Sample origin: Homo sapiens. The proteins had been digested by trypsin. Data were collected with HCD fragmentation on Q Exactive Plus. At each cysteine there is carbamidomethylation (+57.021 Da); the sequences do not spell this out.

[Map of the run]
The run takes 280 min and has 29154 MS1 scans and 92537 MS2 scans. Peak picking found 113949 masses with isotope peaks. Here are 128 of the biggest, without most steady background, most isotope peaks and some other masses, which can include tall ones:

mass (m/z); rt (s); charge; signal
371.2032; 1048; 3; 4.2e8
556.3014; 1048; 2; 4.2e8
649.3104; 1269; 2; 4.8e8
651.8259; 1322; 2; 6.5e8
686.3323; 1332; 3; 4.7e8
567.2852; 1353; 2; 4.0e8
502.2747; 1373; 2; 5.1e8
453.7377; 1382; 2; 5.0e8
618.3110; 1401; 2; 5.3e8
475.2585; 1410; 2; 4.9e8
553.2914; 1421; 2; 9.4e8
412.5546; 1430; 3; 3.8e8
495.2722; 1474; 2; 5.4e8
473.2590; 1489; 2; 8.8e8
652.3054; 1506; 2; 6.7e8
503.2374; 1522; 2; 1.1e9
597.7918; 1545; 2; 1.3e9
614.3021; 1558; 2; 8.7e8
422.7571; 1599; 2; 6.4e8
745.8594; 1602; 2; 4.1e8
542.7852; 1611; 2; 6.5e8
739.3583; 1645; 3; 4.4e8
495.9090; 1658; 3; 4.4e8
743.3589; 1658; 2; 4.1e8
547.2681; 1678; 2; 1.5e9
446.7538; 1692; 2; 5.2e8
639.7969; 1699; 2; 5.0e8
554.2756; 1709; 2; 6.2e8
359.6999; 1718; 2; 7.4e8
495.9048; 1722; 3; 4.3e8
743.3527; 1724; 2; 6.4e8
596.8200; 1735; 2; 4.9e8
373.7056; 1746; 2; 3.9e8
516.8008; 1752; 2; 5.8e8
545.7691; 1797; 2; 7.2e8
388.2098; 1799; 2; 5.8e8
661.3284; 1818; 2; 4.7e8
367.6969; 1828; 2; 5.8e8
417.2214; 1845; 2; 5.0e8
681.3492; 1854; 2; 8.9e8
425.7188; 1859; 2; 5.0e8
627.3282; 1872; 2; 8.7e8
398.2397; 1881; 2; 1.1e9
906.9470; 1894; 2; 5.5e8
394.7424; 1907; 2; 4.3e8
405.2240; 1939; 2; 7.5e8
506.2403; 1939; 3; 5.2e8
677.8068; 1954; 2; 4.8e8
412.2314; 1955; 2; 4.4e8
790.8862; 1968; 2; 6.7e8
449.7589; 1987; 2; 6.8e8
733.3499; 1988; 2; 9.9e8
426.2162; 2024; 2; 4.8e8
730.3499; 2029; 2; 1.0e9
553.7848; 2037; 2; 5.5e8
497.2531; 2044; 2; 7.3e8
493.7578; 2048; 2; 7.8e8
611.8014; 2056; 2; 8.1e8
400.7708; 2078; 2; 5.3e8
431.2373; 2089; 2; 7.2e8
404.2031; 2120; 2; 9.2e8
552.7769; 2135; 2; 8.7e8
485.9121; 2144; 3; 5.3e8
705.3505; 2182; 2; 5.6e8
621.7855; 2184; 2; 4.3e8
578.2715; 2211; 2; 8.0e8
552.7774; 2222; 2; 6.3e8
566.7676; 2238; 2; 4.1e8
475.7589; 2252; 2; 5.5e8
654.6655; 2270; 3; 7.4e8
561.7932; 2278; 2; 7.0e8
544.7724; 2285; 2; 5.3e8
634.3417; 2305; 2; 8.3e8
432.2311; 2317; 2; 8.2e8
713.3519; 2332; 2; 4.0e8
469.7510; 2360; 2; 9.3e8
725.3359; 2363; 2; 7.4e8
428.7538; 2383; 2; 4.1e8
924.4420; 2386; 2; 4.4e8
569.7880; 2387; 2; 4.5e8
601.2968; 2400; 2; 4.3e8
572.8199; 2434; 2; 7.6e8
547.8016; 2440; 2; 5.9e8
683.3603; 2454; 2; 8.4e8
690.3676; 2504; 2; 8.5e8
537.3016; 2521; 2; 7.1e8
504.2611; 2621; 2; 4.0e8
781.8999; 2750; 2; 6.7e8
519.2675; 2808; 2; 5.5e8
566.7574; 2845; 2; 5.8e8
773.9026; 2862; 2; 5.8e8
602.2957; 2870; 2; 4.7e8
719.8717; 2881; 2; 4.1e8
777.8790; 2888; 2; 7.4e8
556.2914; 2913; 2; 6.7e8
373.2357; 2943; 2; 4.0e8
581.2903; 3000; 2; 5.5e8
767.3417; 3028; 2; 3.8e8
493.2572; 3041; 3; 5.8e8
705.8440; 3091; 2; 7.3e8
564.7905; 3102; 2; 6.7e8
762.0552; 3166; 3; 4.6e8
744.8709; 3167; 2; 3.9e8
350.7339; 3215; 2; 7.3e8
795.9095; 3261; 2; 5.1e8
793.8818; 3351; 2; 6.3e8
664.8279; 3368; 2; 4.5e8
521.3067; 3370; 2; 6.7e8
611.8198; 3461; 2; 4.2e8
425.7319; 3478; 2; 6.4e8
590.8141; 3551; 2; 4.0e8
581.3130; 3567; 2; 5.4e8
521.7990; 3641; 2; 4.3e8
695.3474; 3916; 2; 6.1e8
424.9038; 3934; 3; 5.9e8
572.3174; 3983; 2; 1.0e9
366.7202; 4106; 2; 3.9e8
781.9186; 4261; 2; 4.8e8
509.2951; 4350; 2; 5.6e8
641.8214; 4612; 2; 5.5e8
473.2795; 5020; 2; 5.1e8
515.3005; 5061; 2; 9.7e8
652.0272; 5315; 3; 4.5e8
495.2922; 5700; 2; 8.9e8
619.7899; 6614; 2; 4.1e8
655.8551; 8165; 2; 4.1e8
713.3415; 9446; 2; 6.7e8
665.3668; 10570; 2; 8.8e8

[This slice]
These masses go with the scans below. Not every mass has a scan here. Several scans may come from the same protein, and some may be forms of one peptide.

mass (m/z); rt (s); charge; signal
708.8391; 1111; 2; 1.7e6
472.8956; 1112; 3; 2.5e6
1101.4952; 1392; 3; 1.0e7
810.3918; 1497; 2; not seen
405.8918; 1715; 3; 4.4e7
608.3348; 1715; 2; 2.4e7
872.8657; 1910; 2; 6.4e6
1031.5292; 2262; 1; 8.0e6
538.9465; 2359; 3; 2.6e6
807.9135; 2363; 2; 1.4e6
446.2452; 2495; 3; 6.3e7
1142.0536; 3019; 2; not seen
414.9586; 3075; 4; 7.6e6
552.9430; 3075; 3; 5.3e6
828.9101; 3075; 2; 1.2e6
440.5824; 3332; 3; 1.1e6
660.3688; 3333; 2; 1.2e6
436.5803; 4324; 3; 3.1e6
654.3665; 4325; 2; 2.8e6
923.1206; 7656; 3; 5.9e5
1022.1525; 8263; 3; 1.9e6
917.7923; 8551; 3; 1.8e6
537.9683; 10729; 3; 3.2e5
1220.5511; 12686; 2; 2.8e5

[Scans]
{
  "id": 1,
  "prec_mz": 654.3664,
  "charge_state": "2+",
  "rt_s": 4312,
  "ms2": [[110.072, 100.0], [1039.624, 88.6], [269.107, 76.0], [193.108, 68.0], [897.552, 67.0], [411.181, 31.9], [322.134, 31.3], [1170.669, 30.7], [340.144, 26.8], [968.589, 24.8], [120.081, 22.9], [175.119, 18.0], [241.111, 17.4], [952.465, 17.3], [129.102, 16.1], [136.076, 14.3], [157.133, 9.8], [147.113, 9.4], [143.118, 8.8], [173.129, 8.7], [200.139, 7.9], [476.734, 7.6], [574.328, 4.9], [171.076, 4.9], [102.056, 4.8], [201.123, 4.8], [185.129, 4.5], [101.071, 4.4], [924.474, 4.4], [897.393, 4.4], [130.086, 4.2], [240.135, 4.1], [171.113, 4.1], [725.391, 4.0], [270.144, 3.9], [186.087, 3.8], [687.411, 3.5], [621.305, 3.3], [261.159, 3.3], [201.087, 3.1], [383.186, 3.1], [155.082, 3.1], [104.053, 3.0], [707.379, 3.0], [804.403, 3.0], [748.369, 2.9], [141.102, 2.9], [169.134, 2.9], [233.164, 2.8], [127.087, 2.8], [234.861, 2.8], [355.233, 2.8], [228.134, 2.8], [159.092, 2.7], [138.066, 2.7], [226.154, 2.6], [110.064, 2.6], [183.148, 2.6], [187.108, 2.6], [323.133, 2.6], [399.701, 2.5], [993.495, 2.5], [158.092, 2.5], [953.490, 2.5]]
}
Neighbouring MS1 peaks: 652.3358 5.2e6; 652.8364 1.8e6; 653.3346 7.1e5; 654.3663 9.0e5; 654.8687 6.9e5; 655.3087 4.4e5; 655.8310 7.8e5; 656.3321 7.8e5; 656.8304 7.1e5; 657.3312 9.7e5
Rank 1: HMAAPLIGQLTR (99%)
Fragment assignments:
175.119,y1 +R
574.328,y5
687.411,y6 +I
897.552,y8 +PL
968.589,y9 +A
1039.624,y10 +A
1170.669,y11 +M
269.107,b2 +HM
340.144,b3 +A
411.181,b4 +A
158.092,y1-NH3
322.134,b3-H2O
241.111,a2
383.186,a4
143.118,internal IG-CO
171.113,internal IG
186.087,internal GQ
240.135,internal AAP
101.071,immonium Q
104.053,immonium M
110.072,immonium H

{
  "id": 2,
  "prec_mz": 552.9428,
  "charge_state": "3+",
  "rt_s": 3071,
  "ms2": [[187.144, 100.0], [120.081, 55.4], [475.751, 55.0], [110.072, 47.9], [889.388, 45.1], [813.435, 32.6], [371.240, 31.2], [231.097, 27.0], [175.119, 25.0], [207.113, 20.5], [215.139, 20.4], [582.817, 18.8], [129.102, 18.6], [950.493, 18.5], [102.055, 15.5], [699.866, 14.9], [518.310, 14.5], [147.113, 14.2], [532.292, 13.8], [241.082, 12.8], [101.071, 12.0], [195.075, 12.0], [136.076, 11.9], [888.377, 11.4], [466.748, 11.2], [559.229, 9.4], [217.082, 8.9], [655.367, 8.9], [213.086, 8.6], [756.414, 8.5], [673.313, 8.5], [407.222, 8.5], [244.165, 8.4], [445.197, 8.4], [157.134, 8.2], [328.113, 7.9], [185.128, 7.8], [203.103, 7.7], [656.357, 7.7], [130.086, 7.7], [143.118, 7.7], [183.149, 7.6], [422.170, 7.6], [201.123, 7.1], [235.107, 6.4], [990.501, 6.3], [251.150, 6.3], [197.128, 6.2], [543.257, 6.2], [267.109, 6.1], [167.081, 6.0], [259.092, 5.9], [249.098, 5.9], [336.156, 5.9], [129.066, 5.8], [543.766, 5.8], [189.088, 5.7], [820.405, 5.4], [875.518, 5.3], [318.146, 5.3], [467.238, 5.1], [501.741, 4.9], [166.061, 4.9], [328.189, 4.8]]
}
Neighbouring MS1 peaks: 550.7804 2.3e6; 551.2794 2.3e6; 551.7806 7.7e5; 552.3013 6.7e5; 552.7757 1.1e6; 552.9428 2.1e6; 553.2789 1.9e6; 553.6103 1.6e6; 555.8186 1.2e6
Rank 1: EESFTIHGTHFPVR (99%)
Fragment assignments:
175.119,y1 +R
371.240,y3 +PV
518.310,y4 +F
655.367,y5 +H
328.189,y5++
756.414,y6 +T
813.435,y7 +G
407.222,y7++
950.493,y8 +H
475.751,y8++
532.292,y9++ +I
582.817,y10++ +T
656.357,y11++ +F
699.866,y12++ +S
259.092,b2 +EE
466.748,y8-H2O++
467.238,y8-NH3++
241.082,b2-H2O
328.113,b3-H2O
102.055,a1
231.097,a2
187.144,internal TI-CO
189.088,internal ES-CO
197.128,internal PV
207.113,internal SF-CO
215.139,internal TI
217.082,internal ES
235.107,internal SF
251.150,internal IH
318.146,internal SFT-H2O
336.156,internal SFT
110.072,immonium H
120.081,immonium F

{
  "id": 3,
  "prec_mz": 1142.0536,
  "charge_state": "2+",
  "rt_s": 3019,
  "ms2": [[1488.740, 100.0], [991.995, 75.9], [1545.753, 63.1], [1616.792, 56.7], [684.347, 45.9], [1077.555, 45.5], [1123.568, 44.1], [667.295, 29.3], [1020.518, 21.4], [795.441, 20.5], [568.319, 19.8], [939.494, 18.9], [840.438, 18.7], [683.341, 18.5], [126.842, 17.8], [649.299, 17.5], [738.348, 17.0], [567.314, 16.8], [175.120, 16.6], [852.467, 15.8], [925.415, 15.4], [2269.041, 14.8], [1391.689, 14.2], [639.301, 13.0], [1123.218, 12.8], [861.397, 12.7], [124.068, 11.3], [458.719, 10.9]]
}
Rank 1: GEGGPP[Oxidation]GVAGPP[Oxidation]GGSGPAGPP[Oxidation]GPQGVK (30%); or anything else (70%)
Fragment assignments:
795.441,y8
852.467,y9 +G
1077.555,y12 +GPA
1391.689,y16
1488.740,y17 +P
1545.753,y18 +G
1616.792,y19 +A
991.995,y23++
1020.518,y24++ +G
667.295,b8
738.348,b9 +A
568.319,y6-NH3
649.299,b8-H2O

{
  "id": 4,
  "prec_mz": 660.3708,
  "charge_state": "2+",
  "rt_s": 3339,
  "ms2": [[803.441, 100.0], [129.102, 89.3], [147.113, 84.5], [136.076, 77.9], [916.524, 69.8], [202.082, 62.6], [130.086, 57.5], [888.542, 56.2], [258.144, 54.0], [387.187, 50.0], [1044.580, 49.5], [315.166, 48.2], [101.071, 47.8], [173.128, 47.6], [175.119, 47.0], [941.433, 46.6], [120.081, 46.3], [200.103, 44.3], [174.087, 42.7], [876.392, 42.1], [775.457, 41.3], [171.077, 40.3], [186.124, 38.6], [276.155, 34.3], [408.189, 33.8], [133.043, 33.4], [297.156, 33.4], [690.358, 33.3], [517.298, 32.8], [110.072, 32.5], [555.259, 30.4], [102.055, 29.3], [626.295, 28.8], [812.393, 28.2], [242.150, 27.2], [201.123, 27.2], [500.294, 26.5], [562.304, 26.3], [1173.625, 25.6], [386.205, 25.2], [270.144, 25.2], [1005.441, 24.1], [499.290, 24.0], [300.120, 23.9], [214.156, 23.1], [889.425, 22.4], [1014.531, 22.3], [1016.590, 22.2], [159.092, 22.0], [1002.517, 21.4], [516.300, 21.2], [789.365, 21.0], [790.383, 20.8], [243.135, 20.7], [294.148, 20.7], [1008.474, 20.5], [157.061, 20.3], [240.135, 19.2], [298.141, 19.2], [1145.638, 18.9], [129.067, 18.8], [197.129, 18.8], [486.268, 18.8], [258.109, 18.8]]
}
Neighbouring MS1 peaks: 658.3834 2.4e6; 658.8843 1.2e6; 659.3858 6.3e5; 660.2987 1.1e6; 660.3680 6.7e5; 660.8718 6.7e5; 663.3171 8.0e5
Rank 1: RLSEFGLIQEK (99%)
Fragment assignments:
147.113,y1 +K
276.155,y2 +E
517.298,y4 +IQ
486.268,b4
690.358,b6 +FG
803.441,b7 +L
916.524,b8 +I
1044.580,b9 +Q
1173.625,b10 +E
129.102,y1-H2O
130.086,y1-NH3
258.144,y2-H2O
386.205,y3-H2O
387.187,y3-NH3
499.290,y4-H2O
1016.590,a9
1145.638,a10
101.071,immonium Q
102.055,immonium E
120.081,immonium F

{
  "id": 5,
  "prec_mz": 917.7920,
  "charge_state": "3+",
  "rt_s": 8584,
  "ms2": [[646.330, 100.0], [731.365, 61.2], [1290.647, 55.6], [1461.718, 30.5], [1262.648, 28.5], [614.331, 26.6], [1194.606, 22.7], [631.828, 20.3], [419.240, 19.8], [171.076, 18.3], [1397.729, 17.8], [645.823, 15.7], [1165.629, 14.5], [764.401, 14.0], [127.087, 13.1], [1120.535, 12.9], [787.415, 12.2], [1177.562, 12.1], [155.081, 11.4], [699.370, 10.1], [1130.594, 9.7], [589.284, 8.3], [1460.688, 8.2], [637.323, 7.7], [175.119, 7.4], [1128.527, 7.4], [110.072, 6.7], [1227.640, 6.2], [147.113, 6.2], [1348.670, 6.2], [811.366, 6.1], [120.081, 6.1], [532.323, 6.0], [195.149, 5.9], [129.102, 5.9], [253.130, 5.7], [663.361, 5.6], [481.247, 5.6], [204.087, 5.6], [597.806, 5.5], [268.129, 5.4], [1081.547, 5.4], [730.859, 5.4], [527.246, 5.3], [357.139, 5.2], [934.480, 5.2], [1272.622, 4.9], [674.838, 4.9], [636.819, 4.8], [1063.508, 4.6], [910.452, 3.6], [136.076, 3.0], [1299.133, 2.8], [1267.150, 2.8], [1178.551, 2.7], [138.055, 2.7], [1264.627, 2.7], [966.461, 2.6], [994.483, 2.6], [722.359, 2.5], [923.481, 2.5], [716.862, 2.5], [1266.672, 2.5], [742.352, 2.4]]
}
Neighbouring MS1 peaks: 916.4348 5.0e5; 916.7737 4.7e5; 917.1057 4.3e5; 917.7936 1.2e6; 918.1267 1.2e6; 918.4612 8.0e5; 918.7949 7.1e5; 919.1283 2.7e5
Rank 1: GPP[Oxidation]GRP[Oxidation]GLP[Oxidation]GADGLP[Oxidation]GPP[Oxidation]GTM[Oxidation]LMLPFR (65%); or anything else (35%)
Fragment assignments:
175.119,y1 +R
419.240,y3 +PF
532.323,y4 +L
663.361,y5 +M
923.481,y7 +M[Oxidation]L
1081.547,y9 +GT
1194.606,y10 +P[Oxidation]
597.806,y10++
646.330,y11++ +P
1348.670,y12 +G
674.838,y12++
1461.718,y13 +P[Oxidation]
731.365,y13++
994.483,y19++
1299.133,y25++
155.081,b2 +GP
268.129,b3 +P[Oxidation]
481.247,b5 +GR
764.401,b8 +P[Oxidation]GL
934.480,b10 +P[Oxidation]G
1120.535,b12 +AD
1177.562,b13 +G
589.284,b13++
1290.647,b14 +L
645.823,b14++
730.859,b16++ +P[Oxidation]G
1130.594,y10-CH4SO
614.331,y11-CH4SO++
1397.729,y13-CH4SO
699.370,y13-CH4SO++
1267.150,y25-CH4SO++
1272.622,b14-H2O
636.819,b14-H2O++
127.087,a2
1262.648,a14
171.076,internal P[Oxidation]G
357.139,internal P[Oxidation]GAD
527.246,internal P[Oxidation]GADGL
120.081,immonium F

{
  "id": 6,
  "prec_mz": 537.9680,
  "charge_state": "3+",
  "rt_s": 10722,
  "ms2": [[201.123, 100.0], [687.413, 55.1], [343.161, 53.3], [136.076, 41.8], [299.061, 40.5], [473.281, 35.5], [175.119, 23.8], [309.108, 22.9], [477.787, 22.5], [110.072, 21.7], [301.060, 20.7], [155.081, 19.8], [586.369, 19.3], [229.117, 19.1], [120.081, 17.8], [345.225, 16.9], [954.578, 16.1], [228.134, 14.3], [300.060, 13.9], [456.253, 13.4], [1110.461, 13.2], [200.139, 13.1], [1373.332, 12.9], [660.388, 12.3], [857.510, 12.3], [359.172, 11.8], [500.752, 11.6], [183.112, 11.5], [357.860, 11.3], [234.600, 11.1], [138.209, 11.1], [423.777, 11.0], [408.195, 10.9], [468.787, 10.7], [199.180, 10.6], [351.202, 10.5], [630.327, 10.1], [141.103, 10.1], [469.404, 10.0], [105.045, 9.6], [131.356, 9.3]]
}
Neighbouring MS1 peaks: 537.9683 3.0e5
Rank 1: DLNLMAPGLTIQAVR (99%)
Fragment assignments:
175.119,y1 +R
345.225,y3 +AV
473.281,y4 +Q
586.369,y5 +I
687.413,y6 +T
857.510,y8 +GL
954.578,y9 +P
477.787,y9++
229.117,b2 +DL
343.161,b3 +N
456.253,b4 +L
468.787,y9-H2O++
201.123,a2
155.081,internal PG
200.139,internal LN-CO
228.134,internal LN
359.172,internal NLM

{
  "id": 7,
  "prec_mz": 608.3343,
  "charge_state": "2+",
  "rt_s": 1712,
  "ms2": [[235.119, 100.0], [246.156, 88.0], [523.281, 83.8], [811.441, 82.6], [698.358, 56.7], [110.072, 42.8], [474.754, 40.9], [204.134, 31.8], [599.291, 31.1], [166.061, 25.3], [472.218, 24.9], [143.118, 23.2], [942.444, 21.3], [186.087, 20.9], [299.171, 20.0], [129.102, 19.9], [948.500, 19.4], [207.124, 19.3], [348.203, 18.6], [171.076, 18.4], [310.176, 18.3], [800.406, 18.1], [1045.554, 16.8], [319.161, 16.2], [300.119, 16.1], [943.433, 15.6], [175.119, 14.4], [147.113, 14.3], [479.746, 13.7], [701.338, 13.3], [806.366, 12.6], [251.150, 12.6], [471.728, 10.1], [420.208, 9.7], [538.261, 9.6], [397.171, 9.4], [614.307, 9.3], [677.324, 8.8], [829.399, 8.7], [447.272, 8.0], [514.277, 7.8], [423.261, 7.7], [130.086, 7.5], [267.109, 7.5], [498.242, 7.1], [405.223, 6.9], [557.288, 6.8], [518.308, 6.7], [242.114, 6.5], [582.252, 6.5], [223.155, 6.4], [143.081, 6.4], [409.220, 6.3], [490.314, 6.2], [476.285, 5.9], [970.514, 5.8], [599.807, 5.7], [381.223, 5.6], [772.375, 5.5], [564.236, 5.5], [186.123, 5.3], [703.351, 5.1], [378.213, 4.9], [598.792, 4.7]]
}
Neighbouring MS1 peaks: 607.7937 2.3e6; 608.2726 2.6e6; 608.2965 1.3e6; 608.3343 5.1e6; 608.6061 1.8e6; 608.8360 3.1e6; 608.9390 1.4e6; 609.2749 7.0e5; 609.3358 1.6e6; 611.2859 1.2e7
Rank 1: GIPHLVTHDAR (99%)
Fragment assignments:
175.119,y1 +R
246.156,y2 +A
498.242,y4 +HD
599.291,y5 +T
698.358,y6 +V
811.441,y7 +L
948.500,y8 +H
474.754,y8++
1045.554,y9 +P
523.281,y9++
405.223,b4
518.308,b5 +L
970.514,b9
514.277,y9-H2O++
143.118,a2
490.314,a5
207.124,internal PH-CO
223.155,internal HL-CO
235.119,internal PH
251.150,internal HL
348.203,internal IPH
447.272,internal PHLV
110.072,immonium H

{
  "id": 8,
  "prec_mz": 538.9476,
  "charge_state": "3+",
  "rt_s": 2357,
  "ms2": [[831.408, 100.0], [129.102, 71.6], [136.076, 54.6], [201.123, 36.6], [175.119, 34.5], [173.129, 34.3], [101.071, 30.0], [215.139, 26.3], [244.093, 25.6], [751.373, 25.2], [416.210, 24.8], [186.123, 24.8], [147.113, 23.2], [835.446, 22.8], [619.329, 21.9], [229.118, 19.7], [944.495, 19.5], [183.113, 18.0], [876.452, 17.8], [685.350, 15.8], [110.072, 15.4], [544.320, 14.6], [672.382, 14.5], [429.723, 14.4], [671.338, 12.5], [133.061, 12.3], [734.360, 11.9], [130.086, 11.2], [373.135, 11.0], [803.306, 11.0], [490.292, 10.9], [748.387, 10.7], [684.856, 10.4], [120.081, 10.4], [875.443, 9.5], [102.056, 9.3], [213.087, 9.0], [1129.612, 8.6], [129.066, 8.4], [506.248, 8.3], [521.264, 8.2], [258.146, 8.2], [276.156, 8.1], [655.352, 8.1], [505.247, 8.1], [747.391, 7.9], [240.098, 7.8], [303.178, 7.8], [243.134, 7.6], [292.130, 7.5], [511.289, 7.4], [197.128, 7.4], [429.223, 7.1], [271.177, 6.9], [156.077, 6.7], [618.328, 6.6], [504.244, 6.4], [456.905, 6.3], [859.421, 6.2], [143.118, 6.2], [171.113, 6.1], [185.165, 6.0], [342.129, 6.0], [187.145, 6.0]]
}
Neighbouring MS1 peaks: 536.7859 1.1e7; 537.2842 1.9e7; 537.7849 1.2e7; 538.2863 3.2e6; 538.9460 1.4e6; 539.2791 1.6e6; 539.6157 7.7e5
Rank 1: IDQEGKIPDETLEK (99%)
Fragment assignments:
147.113,y1 +K
276.156,y2 +E
490.292,y4 +TL
619.329,y5 +E
734.360,y6 +D
831.408,y7 +P
416.210,y7++
944.495,y8 +I
1129.612,y10 +GK
751.373,y13++ +DQE
229.118,b2 +ID
671.338,b6
129.102,y1-H2O
130.086,y1-NH3
258.146,y2-H2O
684.856,y12-H2O++
685.350,y12-NH3++
201.123,a2
342.129,internal PDE
373.135,internal DQE
101.071,immonium Q
102.056,immonium E

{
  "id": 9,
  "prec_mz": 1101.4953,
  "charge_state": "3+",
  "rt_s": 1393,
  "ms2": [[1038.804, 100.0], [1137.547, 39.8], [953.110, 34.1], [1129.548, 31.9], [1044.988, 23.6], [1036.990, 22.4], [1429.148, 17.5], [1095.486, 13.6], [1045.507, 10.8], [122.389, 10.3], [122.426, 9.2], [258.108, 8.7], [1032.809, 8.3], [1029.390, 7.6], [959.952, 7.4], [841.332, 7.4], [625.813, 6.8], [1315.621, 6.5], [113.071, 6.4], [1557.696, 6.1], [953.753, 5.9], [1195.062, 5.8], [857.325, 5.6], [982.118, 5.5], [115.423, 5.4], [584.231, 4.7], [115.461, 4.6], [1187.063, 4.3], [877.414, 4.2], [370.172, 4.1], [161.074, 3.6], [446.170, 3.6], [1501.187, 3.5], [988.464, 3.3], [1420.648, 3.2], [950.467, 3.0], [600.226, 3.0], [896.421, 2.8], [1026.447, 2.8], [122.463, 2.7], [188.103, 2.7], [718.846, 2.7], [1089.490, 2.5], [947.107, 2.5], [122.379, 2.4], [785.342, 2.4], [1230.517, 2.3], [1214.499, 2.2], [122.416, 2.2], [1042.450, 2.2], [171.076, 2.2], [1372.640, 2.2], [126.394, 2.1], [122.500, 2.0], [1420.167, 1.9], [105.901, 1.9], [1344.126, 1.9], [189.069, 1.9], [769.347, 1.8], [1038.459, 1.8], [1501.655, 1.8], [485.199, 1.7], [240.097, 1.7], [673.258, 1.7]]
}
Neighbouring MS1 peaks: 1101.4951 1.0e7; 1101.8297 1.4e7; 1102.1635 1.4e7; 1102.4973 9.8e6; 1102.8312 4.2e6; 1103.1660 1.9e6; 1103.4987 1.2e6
Rank 1: GMP[Oxidation]GSP[Oxidation]GGPGSDGKP[Oxidation]GPP[Oxidation]GSQGESGRP[Oxidation]GPP[Oxidation]GPSGPR (30%); or anything else (70%)
Fragment assignments:
950.467,y10
625.813,y13++ +SGR
718.846,y15++ +GE
959.952,y20++
988.464,y21++ +G
1044.988,y22++ +P[Oxidation]
1137.547,y24++ +GK
1195.062,y25++ +D
1315.621,y28++ +PGS
1344.126,y29++ +G
1372.640,y30++ +G
1429.148,y31++ +P[Oxidation]
1501.187,y33++ +GS
1557.696,y34++ +P[Oxidation]
1038.804,y34+++
189.069,b2 +GM
446.170,b5 +P[Oxidation]GS
673.258,b8 +P[Oxidation]GG
1029.390,b12
1214.499,b14 +GK
1420.167,y31-H2O++
1420.648,y31-NH3++
161.074,a2
1095.486,precursor-H2O+++
240.097,internal P[Oxidation]GS-H2O
258.108,internal P[Oxidation]GS
485.199,internal P[Oxidation]GSP[Oxidation]GG

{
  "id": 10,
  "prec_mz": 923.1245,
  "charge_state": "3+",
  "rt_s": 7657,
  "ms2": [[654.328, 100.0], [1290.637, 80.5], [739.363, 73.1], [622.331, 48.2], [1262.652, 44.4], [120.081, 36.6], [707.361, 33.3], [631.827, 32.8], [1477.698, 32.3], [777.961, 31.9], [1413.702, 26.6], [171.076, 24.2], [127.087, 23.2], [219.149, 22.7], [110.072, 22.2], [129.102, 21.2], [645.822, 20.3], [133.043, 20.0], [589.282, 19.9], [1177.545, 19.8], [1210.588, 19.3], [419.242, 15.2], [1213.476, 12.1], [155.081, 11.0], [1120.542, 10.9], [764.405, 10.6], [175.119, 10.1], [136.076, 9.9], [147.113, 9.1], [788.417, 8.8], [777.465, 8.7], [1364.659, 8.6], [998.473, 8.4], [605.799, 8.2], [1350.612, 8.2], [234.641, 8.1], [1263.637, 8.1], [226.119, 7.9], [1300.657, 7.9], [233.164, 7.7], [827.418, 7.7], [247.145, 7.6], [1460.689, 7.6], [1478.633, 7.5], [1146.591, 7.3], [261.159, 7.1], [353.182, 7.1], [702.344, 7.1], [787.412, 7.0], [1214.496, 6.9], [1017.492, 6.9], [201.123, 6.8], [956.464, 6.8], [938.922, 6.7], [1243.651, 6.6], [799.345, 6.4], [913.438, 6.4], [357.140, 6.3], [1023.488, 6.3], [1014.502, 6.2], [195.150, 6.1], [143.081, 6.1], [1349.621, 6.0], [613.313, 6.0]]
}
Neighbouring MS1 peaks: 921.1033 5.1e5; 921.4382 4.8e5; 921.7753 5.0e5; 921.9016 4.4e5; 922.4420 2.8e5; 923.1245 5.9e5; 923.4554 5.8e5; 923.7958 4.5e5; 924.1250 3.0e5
Rank 1: GPP[Oxidation]GRP[Oxidation]GLP[Oxidation]GADGLP[Oxidation]GPP[Oxidation]GTM[Oxidation]LM[Oxidation]LPFR (30%); or anything else (70%)
Fragment assignments:
175.119,y1 +R
419.242,y3 +PF
1210.588,y10
605.799,y10++
654.328,y11++ +P
1364.659,y12 +G
1477.698,y13 +P[Oxidation]
739.363,y13++
155.081,b2 +GP
764.405,b8
1120.542,b12
1177.545,b13 +G
589.282,b13++
1290.637,b14 +L
645.822,b14++
702.344,b15++ +P[Oxidation]
1460.689,b16 +G
1023.488,y8-NH3
1146.591,y10-CH4SO
1243.651,y11-CH4SO
622.331,y11-CH4SO++
707.361,y13-CH4SO++
127.087,a2
1262.652,a14
143.081,internal P[Oxidation]G-CO
171.076,internal P[Oxidation]G
357.140,internal P[Oxidation]GAD
120.081,immonium F

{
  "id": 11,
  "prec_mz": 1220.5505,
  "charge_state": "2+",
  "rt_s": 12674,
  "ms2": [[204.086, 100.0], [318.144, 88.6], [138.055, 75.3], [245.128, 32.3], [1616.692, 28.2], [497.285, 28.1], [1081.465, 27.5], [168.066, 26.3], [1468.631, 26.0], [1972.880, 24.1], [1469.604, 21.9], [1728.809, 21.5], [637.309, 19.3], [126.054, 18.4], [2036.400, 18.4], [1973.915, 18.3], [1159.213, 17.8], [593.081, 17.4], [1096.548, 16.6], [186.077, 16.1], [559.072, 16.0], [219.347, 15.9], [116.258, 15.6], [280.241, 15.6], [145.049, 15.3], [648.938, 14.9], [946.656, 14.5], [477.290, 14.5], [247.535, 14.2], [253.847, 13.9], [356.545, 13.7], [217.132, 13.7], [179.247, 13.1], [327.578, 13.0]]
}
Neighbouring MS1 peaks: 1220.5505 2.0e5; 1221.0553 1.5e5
Rank 1: FSTMPFLFCNINN[Deamidated]VCNFASR (15%); or FSTMPFLFCN[Deamidated]INNVCNFASR (15%); or FSTMPFLFCNINNVCN[Deamidated]FASR (15%); or FSTMPFLFCNIN[Deamidated]NVCNFASR (10%); or anything else (45%)
Too few site-determining ions to place the modification firmly.
Fragment assignments under the best match:
1469.604,y12
1616.692,y13 +F
1973.915,y16 +PFL
245.128,y2-NH3
318.144,b3-H2O

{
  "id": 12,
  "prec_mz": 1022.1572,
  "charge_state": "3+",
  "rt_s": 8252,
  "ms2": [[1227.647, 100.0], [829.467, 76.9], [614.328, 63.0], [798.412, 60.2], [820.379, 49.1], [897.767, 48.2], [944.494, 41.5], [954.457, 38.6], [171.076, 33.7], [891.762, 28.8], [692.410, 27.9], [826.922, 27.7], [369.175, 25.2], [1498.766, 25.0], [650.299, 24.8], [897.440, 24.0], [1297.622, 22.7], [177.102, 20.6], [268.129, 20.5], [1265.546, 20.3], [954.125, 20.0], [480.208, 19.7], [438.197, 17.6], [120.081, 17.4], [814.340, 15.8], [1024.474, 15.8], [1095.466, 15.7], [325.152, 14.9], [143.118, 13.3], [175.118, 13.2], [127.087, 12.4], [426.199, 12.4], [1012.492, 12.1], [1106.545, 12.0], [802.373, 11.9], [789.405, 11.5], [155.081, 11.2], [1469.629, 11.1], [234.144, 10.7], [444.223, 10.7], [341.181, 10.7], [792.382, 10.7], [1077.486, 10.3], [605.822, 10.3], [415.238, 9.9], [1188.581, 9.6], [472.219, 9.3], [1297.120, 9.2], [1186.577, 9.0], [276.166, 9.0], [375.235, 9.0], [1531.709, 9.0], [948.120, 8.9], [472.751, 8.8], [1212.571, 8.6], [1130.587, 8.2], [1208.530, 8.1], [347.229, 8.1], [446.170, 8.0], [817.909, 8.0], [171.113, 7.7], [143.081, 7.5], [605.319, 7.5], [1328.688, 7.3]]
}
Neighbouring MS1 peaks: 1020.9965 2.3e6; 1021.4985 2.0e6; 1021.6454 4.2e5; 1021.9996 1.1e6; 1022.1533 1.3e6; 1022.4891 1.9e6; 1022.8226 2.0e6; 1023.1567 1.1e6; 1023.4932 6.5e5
Rank 1: GFP[Oxidation]GPP[Oxidation]GPDGLP[Oxidation]GSMGPP[Oxidation]GTPSVDHGFLVTR (35%); or anything else (65%)
Fragment assignments:
175.118,y1 +R
276.166,y2 +T
375.235,y3 +V
692.410,y6 +GFL
829.467,y7 +H
415.238,y7++
944.494,y8 +D
472.751,y8++
1130.587,y10 +SV
1227.647,y11 +P
614.328,y11++
1328.688,y12 +T
1498.766,y14 +P[Oxidation]G
798.412,y15++ +P
826.922,y16++ +G
1297.120,y26++
954.125,y29+++ +P[Oxidation]GP
472.219,b5
1024.474,b11
1469.629,b16
605.319,y11-H2O++
789.405,y15-H2O++
817.909,y16-H2O++
177.102,a2
444.223,a5
127.087,internal GP-CO
143.081,internal P[Oxidation]G-CO
143.118,internal GL-CO
155.081,internal GP
171.076,internal P[Oxidation]G
171.113,internal GL
268.129,internal P[Oxidation]GP
325.152,internal GPP[Oxidation]G
341.181,internal GLP[Oxidation]G
369.175,internal PP[Oxidation]GT
438.197,internal P[Oxidation]GPP[Oxidation]G
446.170,internal P[Oxidation]GSMG
480.208,internal PP[Oxidation]GPD
120.081,immonium F
605.822,y11-H2O++ isotope
954.457,y29+++ isotope
1297.622,y26++ isotope

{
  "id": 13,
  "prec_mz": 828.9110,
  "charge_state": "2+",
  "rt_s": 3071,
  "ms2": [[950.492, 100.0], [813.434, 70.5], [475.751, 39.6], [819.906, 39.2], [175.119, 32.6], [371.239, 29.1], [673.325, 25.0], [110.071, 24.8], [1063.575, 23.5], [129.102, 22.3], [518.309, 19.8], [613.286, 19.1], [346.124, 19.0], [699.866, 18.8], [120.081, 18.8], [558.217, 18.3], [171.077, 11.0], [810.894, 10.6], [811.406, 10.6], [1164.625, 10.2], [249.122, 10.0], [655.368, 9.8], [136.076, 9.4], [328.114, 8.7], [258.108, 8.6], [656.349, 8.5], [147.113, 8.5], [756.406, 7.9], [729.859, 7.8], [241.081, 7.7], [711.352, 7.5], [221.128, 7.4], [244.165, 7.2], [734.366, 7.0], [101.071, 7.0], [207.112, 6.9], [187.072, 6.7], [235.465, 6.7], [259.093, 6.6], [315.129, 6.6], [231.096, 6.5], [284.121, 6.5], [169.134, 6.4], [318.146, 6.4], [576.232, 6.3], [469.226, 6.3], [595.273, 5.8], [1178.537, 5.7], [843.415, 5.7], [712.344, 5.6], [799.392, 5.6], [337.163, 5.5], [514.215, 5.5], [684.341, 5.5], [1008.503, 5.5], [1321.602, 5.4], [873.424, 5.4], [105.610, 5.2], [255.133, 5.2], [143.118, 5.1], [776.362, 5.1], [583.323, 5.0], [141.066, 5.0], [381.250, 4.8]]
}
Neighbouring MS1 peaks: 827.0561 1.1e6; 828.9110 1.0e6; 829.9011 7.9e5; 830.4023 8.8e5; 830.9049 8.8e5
The same neutral mass as scan 2, in a different charge state and at about the same time. Recurring here: scan 2's y4, y5, y6, y7, y8, y8++, y11++ and y12++.
Rank 1: EESFTIHGTHFPVR (99%)
Fragment assignments:
175.119,y1 +R
371.239,y3 +PV
518.309,y4 +F
655.368,y5 +H
756.406,y6 +T
813.434,y7 +G
950.492,y8 +H
475.751,y8++
1063.575,y9 +I
1164.625,y10 +T
656.349,y11++ +F
699.866,y12++ +S
259.093,b2 +EE
346.124,b3 +S
241.081,b2-H2O
328.114,b3-H2O
576.232,b5-H2O
231.096,a2
819.906,precursor-H2O++
221.128,internal FT-CO
249.122,internal FT
110.071,immonium H
120.081,immonium F

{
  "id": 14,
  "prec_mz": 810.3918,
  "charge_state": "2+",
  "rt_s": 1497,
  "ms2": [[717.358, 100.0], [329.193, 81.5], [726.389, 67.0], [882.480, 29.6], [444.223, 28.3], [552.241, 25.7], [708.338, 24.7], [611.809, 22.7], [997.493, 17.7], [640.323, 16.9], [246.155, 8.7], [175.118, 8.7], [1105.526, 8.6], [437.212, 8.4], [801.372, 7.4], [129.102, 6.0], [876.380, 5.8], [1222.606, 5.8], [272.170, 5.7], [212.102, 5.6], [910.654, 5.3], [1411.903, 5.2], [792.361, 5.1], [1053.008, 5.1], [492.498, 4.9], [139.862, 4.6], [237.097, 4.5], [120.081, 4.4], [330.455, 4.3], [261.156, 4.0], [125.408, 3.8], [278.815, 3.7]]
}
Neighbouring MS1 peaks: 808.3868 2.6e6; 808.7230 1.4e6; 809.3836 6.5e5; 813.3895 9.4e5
Rank 1: GEPGGPGADGVPGKDGPR (99%)
Fragment assignments:
175.118,y1 +R
272.170,y2 +P
329.193,y3 +G
444.223,y4 +D
726.389,y7 +PGK
882.480,y9 +GV
997.493,y10 +D
1222.606,y13 +PGA
611.809,y13++
640.323,y14++ +G
717.358,y16++ +PG
552.241,b7
876.380,b11-H2O
801.372,precursor-H2O++
212.102,internal PGG
437.212,internal PGGPGA

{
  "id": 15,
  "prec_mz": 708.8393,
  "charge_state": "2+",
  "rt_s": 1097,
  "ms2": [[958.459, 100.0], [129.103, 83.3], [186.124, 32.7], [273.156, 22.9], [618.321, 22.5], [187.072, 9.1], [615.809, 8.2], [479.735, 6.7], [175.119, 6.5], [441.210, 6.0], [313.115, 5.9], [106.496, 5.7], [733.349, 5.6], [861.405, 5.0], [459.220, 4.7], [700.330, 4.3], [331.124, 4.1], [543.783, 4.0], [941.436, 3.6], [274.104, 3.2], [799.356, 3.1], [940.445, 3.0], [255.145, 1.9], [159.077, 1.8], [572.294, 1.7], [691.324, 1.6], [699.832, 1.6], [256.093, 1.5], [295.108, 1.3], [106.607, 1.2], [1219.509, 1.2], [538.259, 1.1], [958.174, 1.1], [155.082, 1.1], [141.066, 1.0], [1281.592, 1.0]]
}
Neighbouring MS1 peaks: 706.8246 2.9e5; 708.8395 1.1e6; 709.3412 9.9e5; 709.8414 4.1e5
Rank 1: GESGKPGAN[Deamidated]GLSGER (99%)
Fragment assignments:
175.119,y1 +R
618.321,y6
733.349,y7 +N[Deamidated]
861.405,y9 +GA
958.459,y10 +P
479.735,y10++
543.783,y11++ +K
572.294,y12++ +G
615.809,y13++ +S
187.072,b2 +GE
274.104,b3 +S
331.124,b4 +G
459.220,b5 +K
799.356,b9
940.445,y10-H2O
941.436,y10-NH3
256.093,b3-H2O
313.115,b4-H2O
441.210,b5-H2O
538.259,b6-H2O
159.077,a2
699.832,precursor-H2O++
700.330,precursor-NH3++
155.082,internal PG
186.124,internal GK
255.145,internal SGK-H2O
273.156,internal SGK

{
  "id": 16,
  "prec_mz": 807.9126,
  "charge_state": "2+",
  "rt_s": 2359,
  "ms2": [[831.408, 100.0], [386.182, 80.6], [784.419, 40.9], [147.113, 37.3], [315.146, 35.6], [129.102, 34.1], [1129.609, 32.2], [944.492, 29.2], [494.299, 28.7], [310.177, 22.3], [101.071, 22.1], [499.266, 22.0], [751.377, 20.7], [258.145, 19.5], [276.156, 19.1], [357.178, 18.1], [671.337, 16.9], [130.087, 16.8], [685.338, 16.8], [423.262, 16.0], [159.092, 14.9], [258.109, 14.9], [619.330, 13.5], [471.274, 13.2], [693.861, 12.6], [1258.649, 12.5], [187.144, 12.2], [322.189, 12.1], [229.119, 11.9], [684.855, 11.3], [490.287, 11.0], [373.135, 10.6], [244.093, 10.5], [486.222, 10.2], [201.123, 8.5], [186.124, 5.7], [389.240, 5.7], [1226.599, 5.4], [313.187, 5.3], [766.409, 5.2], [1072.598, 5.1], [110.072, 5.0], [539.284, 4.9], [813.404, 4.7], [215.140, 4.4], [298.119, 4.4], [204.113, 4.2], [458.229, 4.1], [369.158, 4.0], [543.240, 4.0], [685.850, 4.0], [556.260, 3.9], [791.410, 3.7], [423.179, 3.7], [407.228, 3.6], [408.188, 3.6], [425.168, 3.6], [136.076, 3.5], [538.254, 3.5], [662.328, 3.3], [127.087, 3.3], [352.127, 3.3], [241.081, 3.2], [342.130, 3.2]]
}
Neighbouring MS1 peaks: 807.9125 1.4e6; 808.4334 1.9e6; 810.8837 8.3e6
The same neutral mass as scan 8, at another charge and at about the same time. Shared peaks include that scan's y1, y2, y4, y5, y7, y8, y10 and y13++.
Rank 1: IDQEGKIPDETLEK (99%)
Fragment assignments:
147.113,y1 +K
276.156,y2 +E
389.240,y3 +L
490.287,y4 +T
619.330,y5 +E
831.408,y7 +PD
944.492,y8 +I
1072.598,y9 +K
1129.609,y10 +G
1258.649,y11 +E
693.861,y12++ +Q
751.377,y13++ +D
229.119,b2 +ID
357.178,b3 +Q
486.222,b4 +E
543.240,b5 +G
671.337,b6 +K
784.419,b7 +I
1226.599,b11
129.102,y1-H2O
130.087,y1-NH3
258.145,y2-H2O
813.404,y7-H2O
684.855,y12-H2O++
685.338,y12-NH3++
766.409,b7-H2O
201.123,a2
458.229,a4
186.124,internal GK
187.144,internal TL-CO
215.140,internal TL
244.093,internal DQ
258.109,internal QE
342.130,internal PDE
373.135,internal DQE
556.260,internal PDETL
101.071,immonium Q

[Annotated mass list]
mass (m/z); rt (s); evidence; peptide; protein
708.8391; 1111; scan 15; GESGKPGAN[Deamidated]GLSGER; COL3A1
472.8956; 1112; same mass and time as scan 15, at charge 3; GESGKPGAN[Deamidated]GLSGER; COL3A1
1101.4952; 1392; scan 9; GMP[Oxidation]GSP[Oxidation]GGPGSDGKP[Oxidation]GPP[Oxidation]GSQGESGRP[Oxidation]GPP[Oxidation]GPSGPR (only a guess); COL3A1, if the peptide is right
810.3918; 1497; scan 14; GEPGGPGADGVPGKDGPR; COL3A1
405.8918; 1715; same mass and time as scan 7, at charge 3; GIPHLVTHDAR; RPS4X (or a close relative)
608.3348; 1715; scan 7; GIPHLVTHDAR; RPS4X (or a close relative)
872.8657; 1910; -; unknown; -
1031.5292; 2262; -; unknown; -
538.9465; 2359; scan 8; IDQEGKIPDETLEK; ACAD9
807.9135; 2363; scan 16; IDQEGKIPDETLEK; ACAD9
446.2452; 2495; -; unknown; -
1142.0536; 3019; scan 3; GEGGPP[Oxidation]GVAGPP[Oxidation]GGSGPAGPP[Oxidation]GPQGVK (only a guess); COL3A1, if the peptide is right
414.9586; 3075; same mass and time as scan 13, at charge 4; EESFTIHGTHFPVR; LAMA2
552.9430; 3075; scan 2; EESFTIHGTHFPVR; LAMA2
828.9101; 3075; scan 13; EESFTIHGTHFPVR; LAMA2
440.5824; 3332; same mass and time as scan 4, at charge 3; RLSEFGLIQEK; ACAD9
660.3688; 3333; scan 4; RLSEFGLIQEK; ACAD9
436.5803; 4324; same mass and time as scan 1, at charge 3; HMAAPLIGQLTR; LAMA2
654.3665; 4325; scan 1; HMAAPLIGQLTR; LAMA2
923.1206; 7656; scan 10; GPP[Oxidation]GRP[Oxidation]GLP[Oxidation]GADGLP[Oxidation]GPP[Oxidation]GTM[Oxidation]LM[Oxidation]LPFR (only a guess); COL5A1 (or a close relative), if the peptide is right
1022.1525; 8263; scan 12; GFP[Oxidation]GPP[Oxidation]GPDGLP[Oxidation]GSMGPP[Oxidation]GTPSVDHGFLVTR (only a guess); COL4A1, if the peptide is right
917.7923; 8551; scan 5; GPP[Oxidation]GRP[Oxidation]GLP[Oxidation]GADGLP[Oxidation]GPP[Oxidation]GTM[Oxidation]LMLPFR (uncertain); COL5A1 (or a close relative), if the peptide is right
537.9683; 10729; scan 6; DLNLMAPGLTIQAVR; ERLIN1
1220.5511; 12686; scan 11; FSTMPFLFCNINN[Deamidated]VCNFASR (only a guess); COL4A1, if the peptide is right

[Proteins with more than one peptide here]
- Scans 1, 2 and 13: 2 peptides of Laminin subunit alpha-2 (LAMA2, P24043). These scans cover residues 657-670 and 1290-1301 of its 3122 residues.
- Scans 4, 8 and 16: 2 peptides of Complex I assembly factor ACAD9, mitochondrial (ACAD9, Q9H845). These scans cover residues 87-100 and 335-345 of its 621 residues.
- Scans 14 and 15: 2 peptides of Collagen alpha-1(III) chain (COL3A1, P02461). These scans cover residues 744-761 and 978-992 of its 1466 residues. Scans 3 and 9 may belong here too.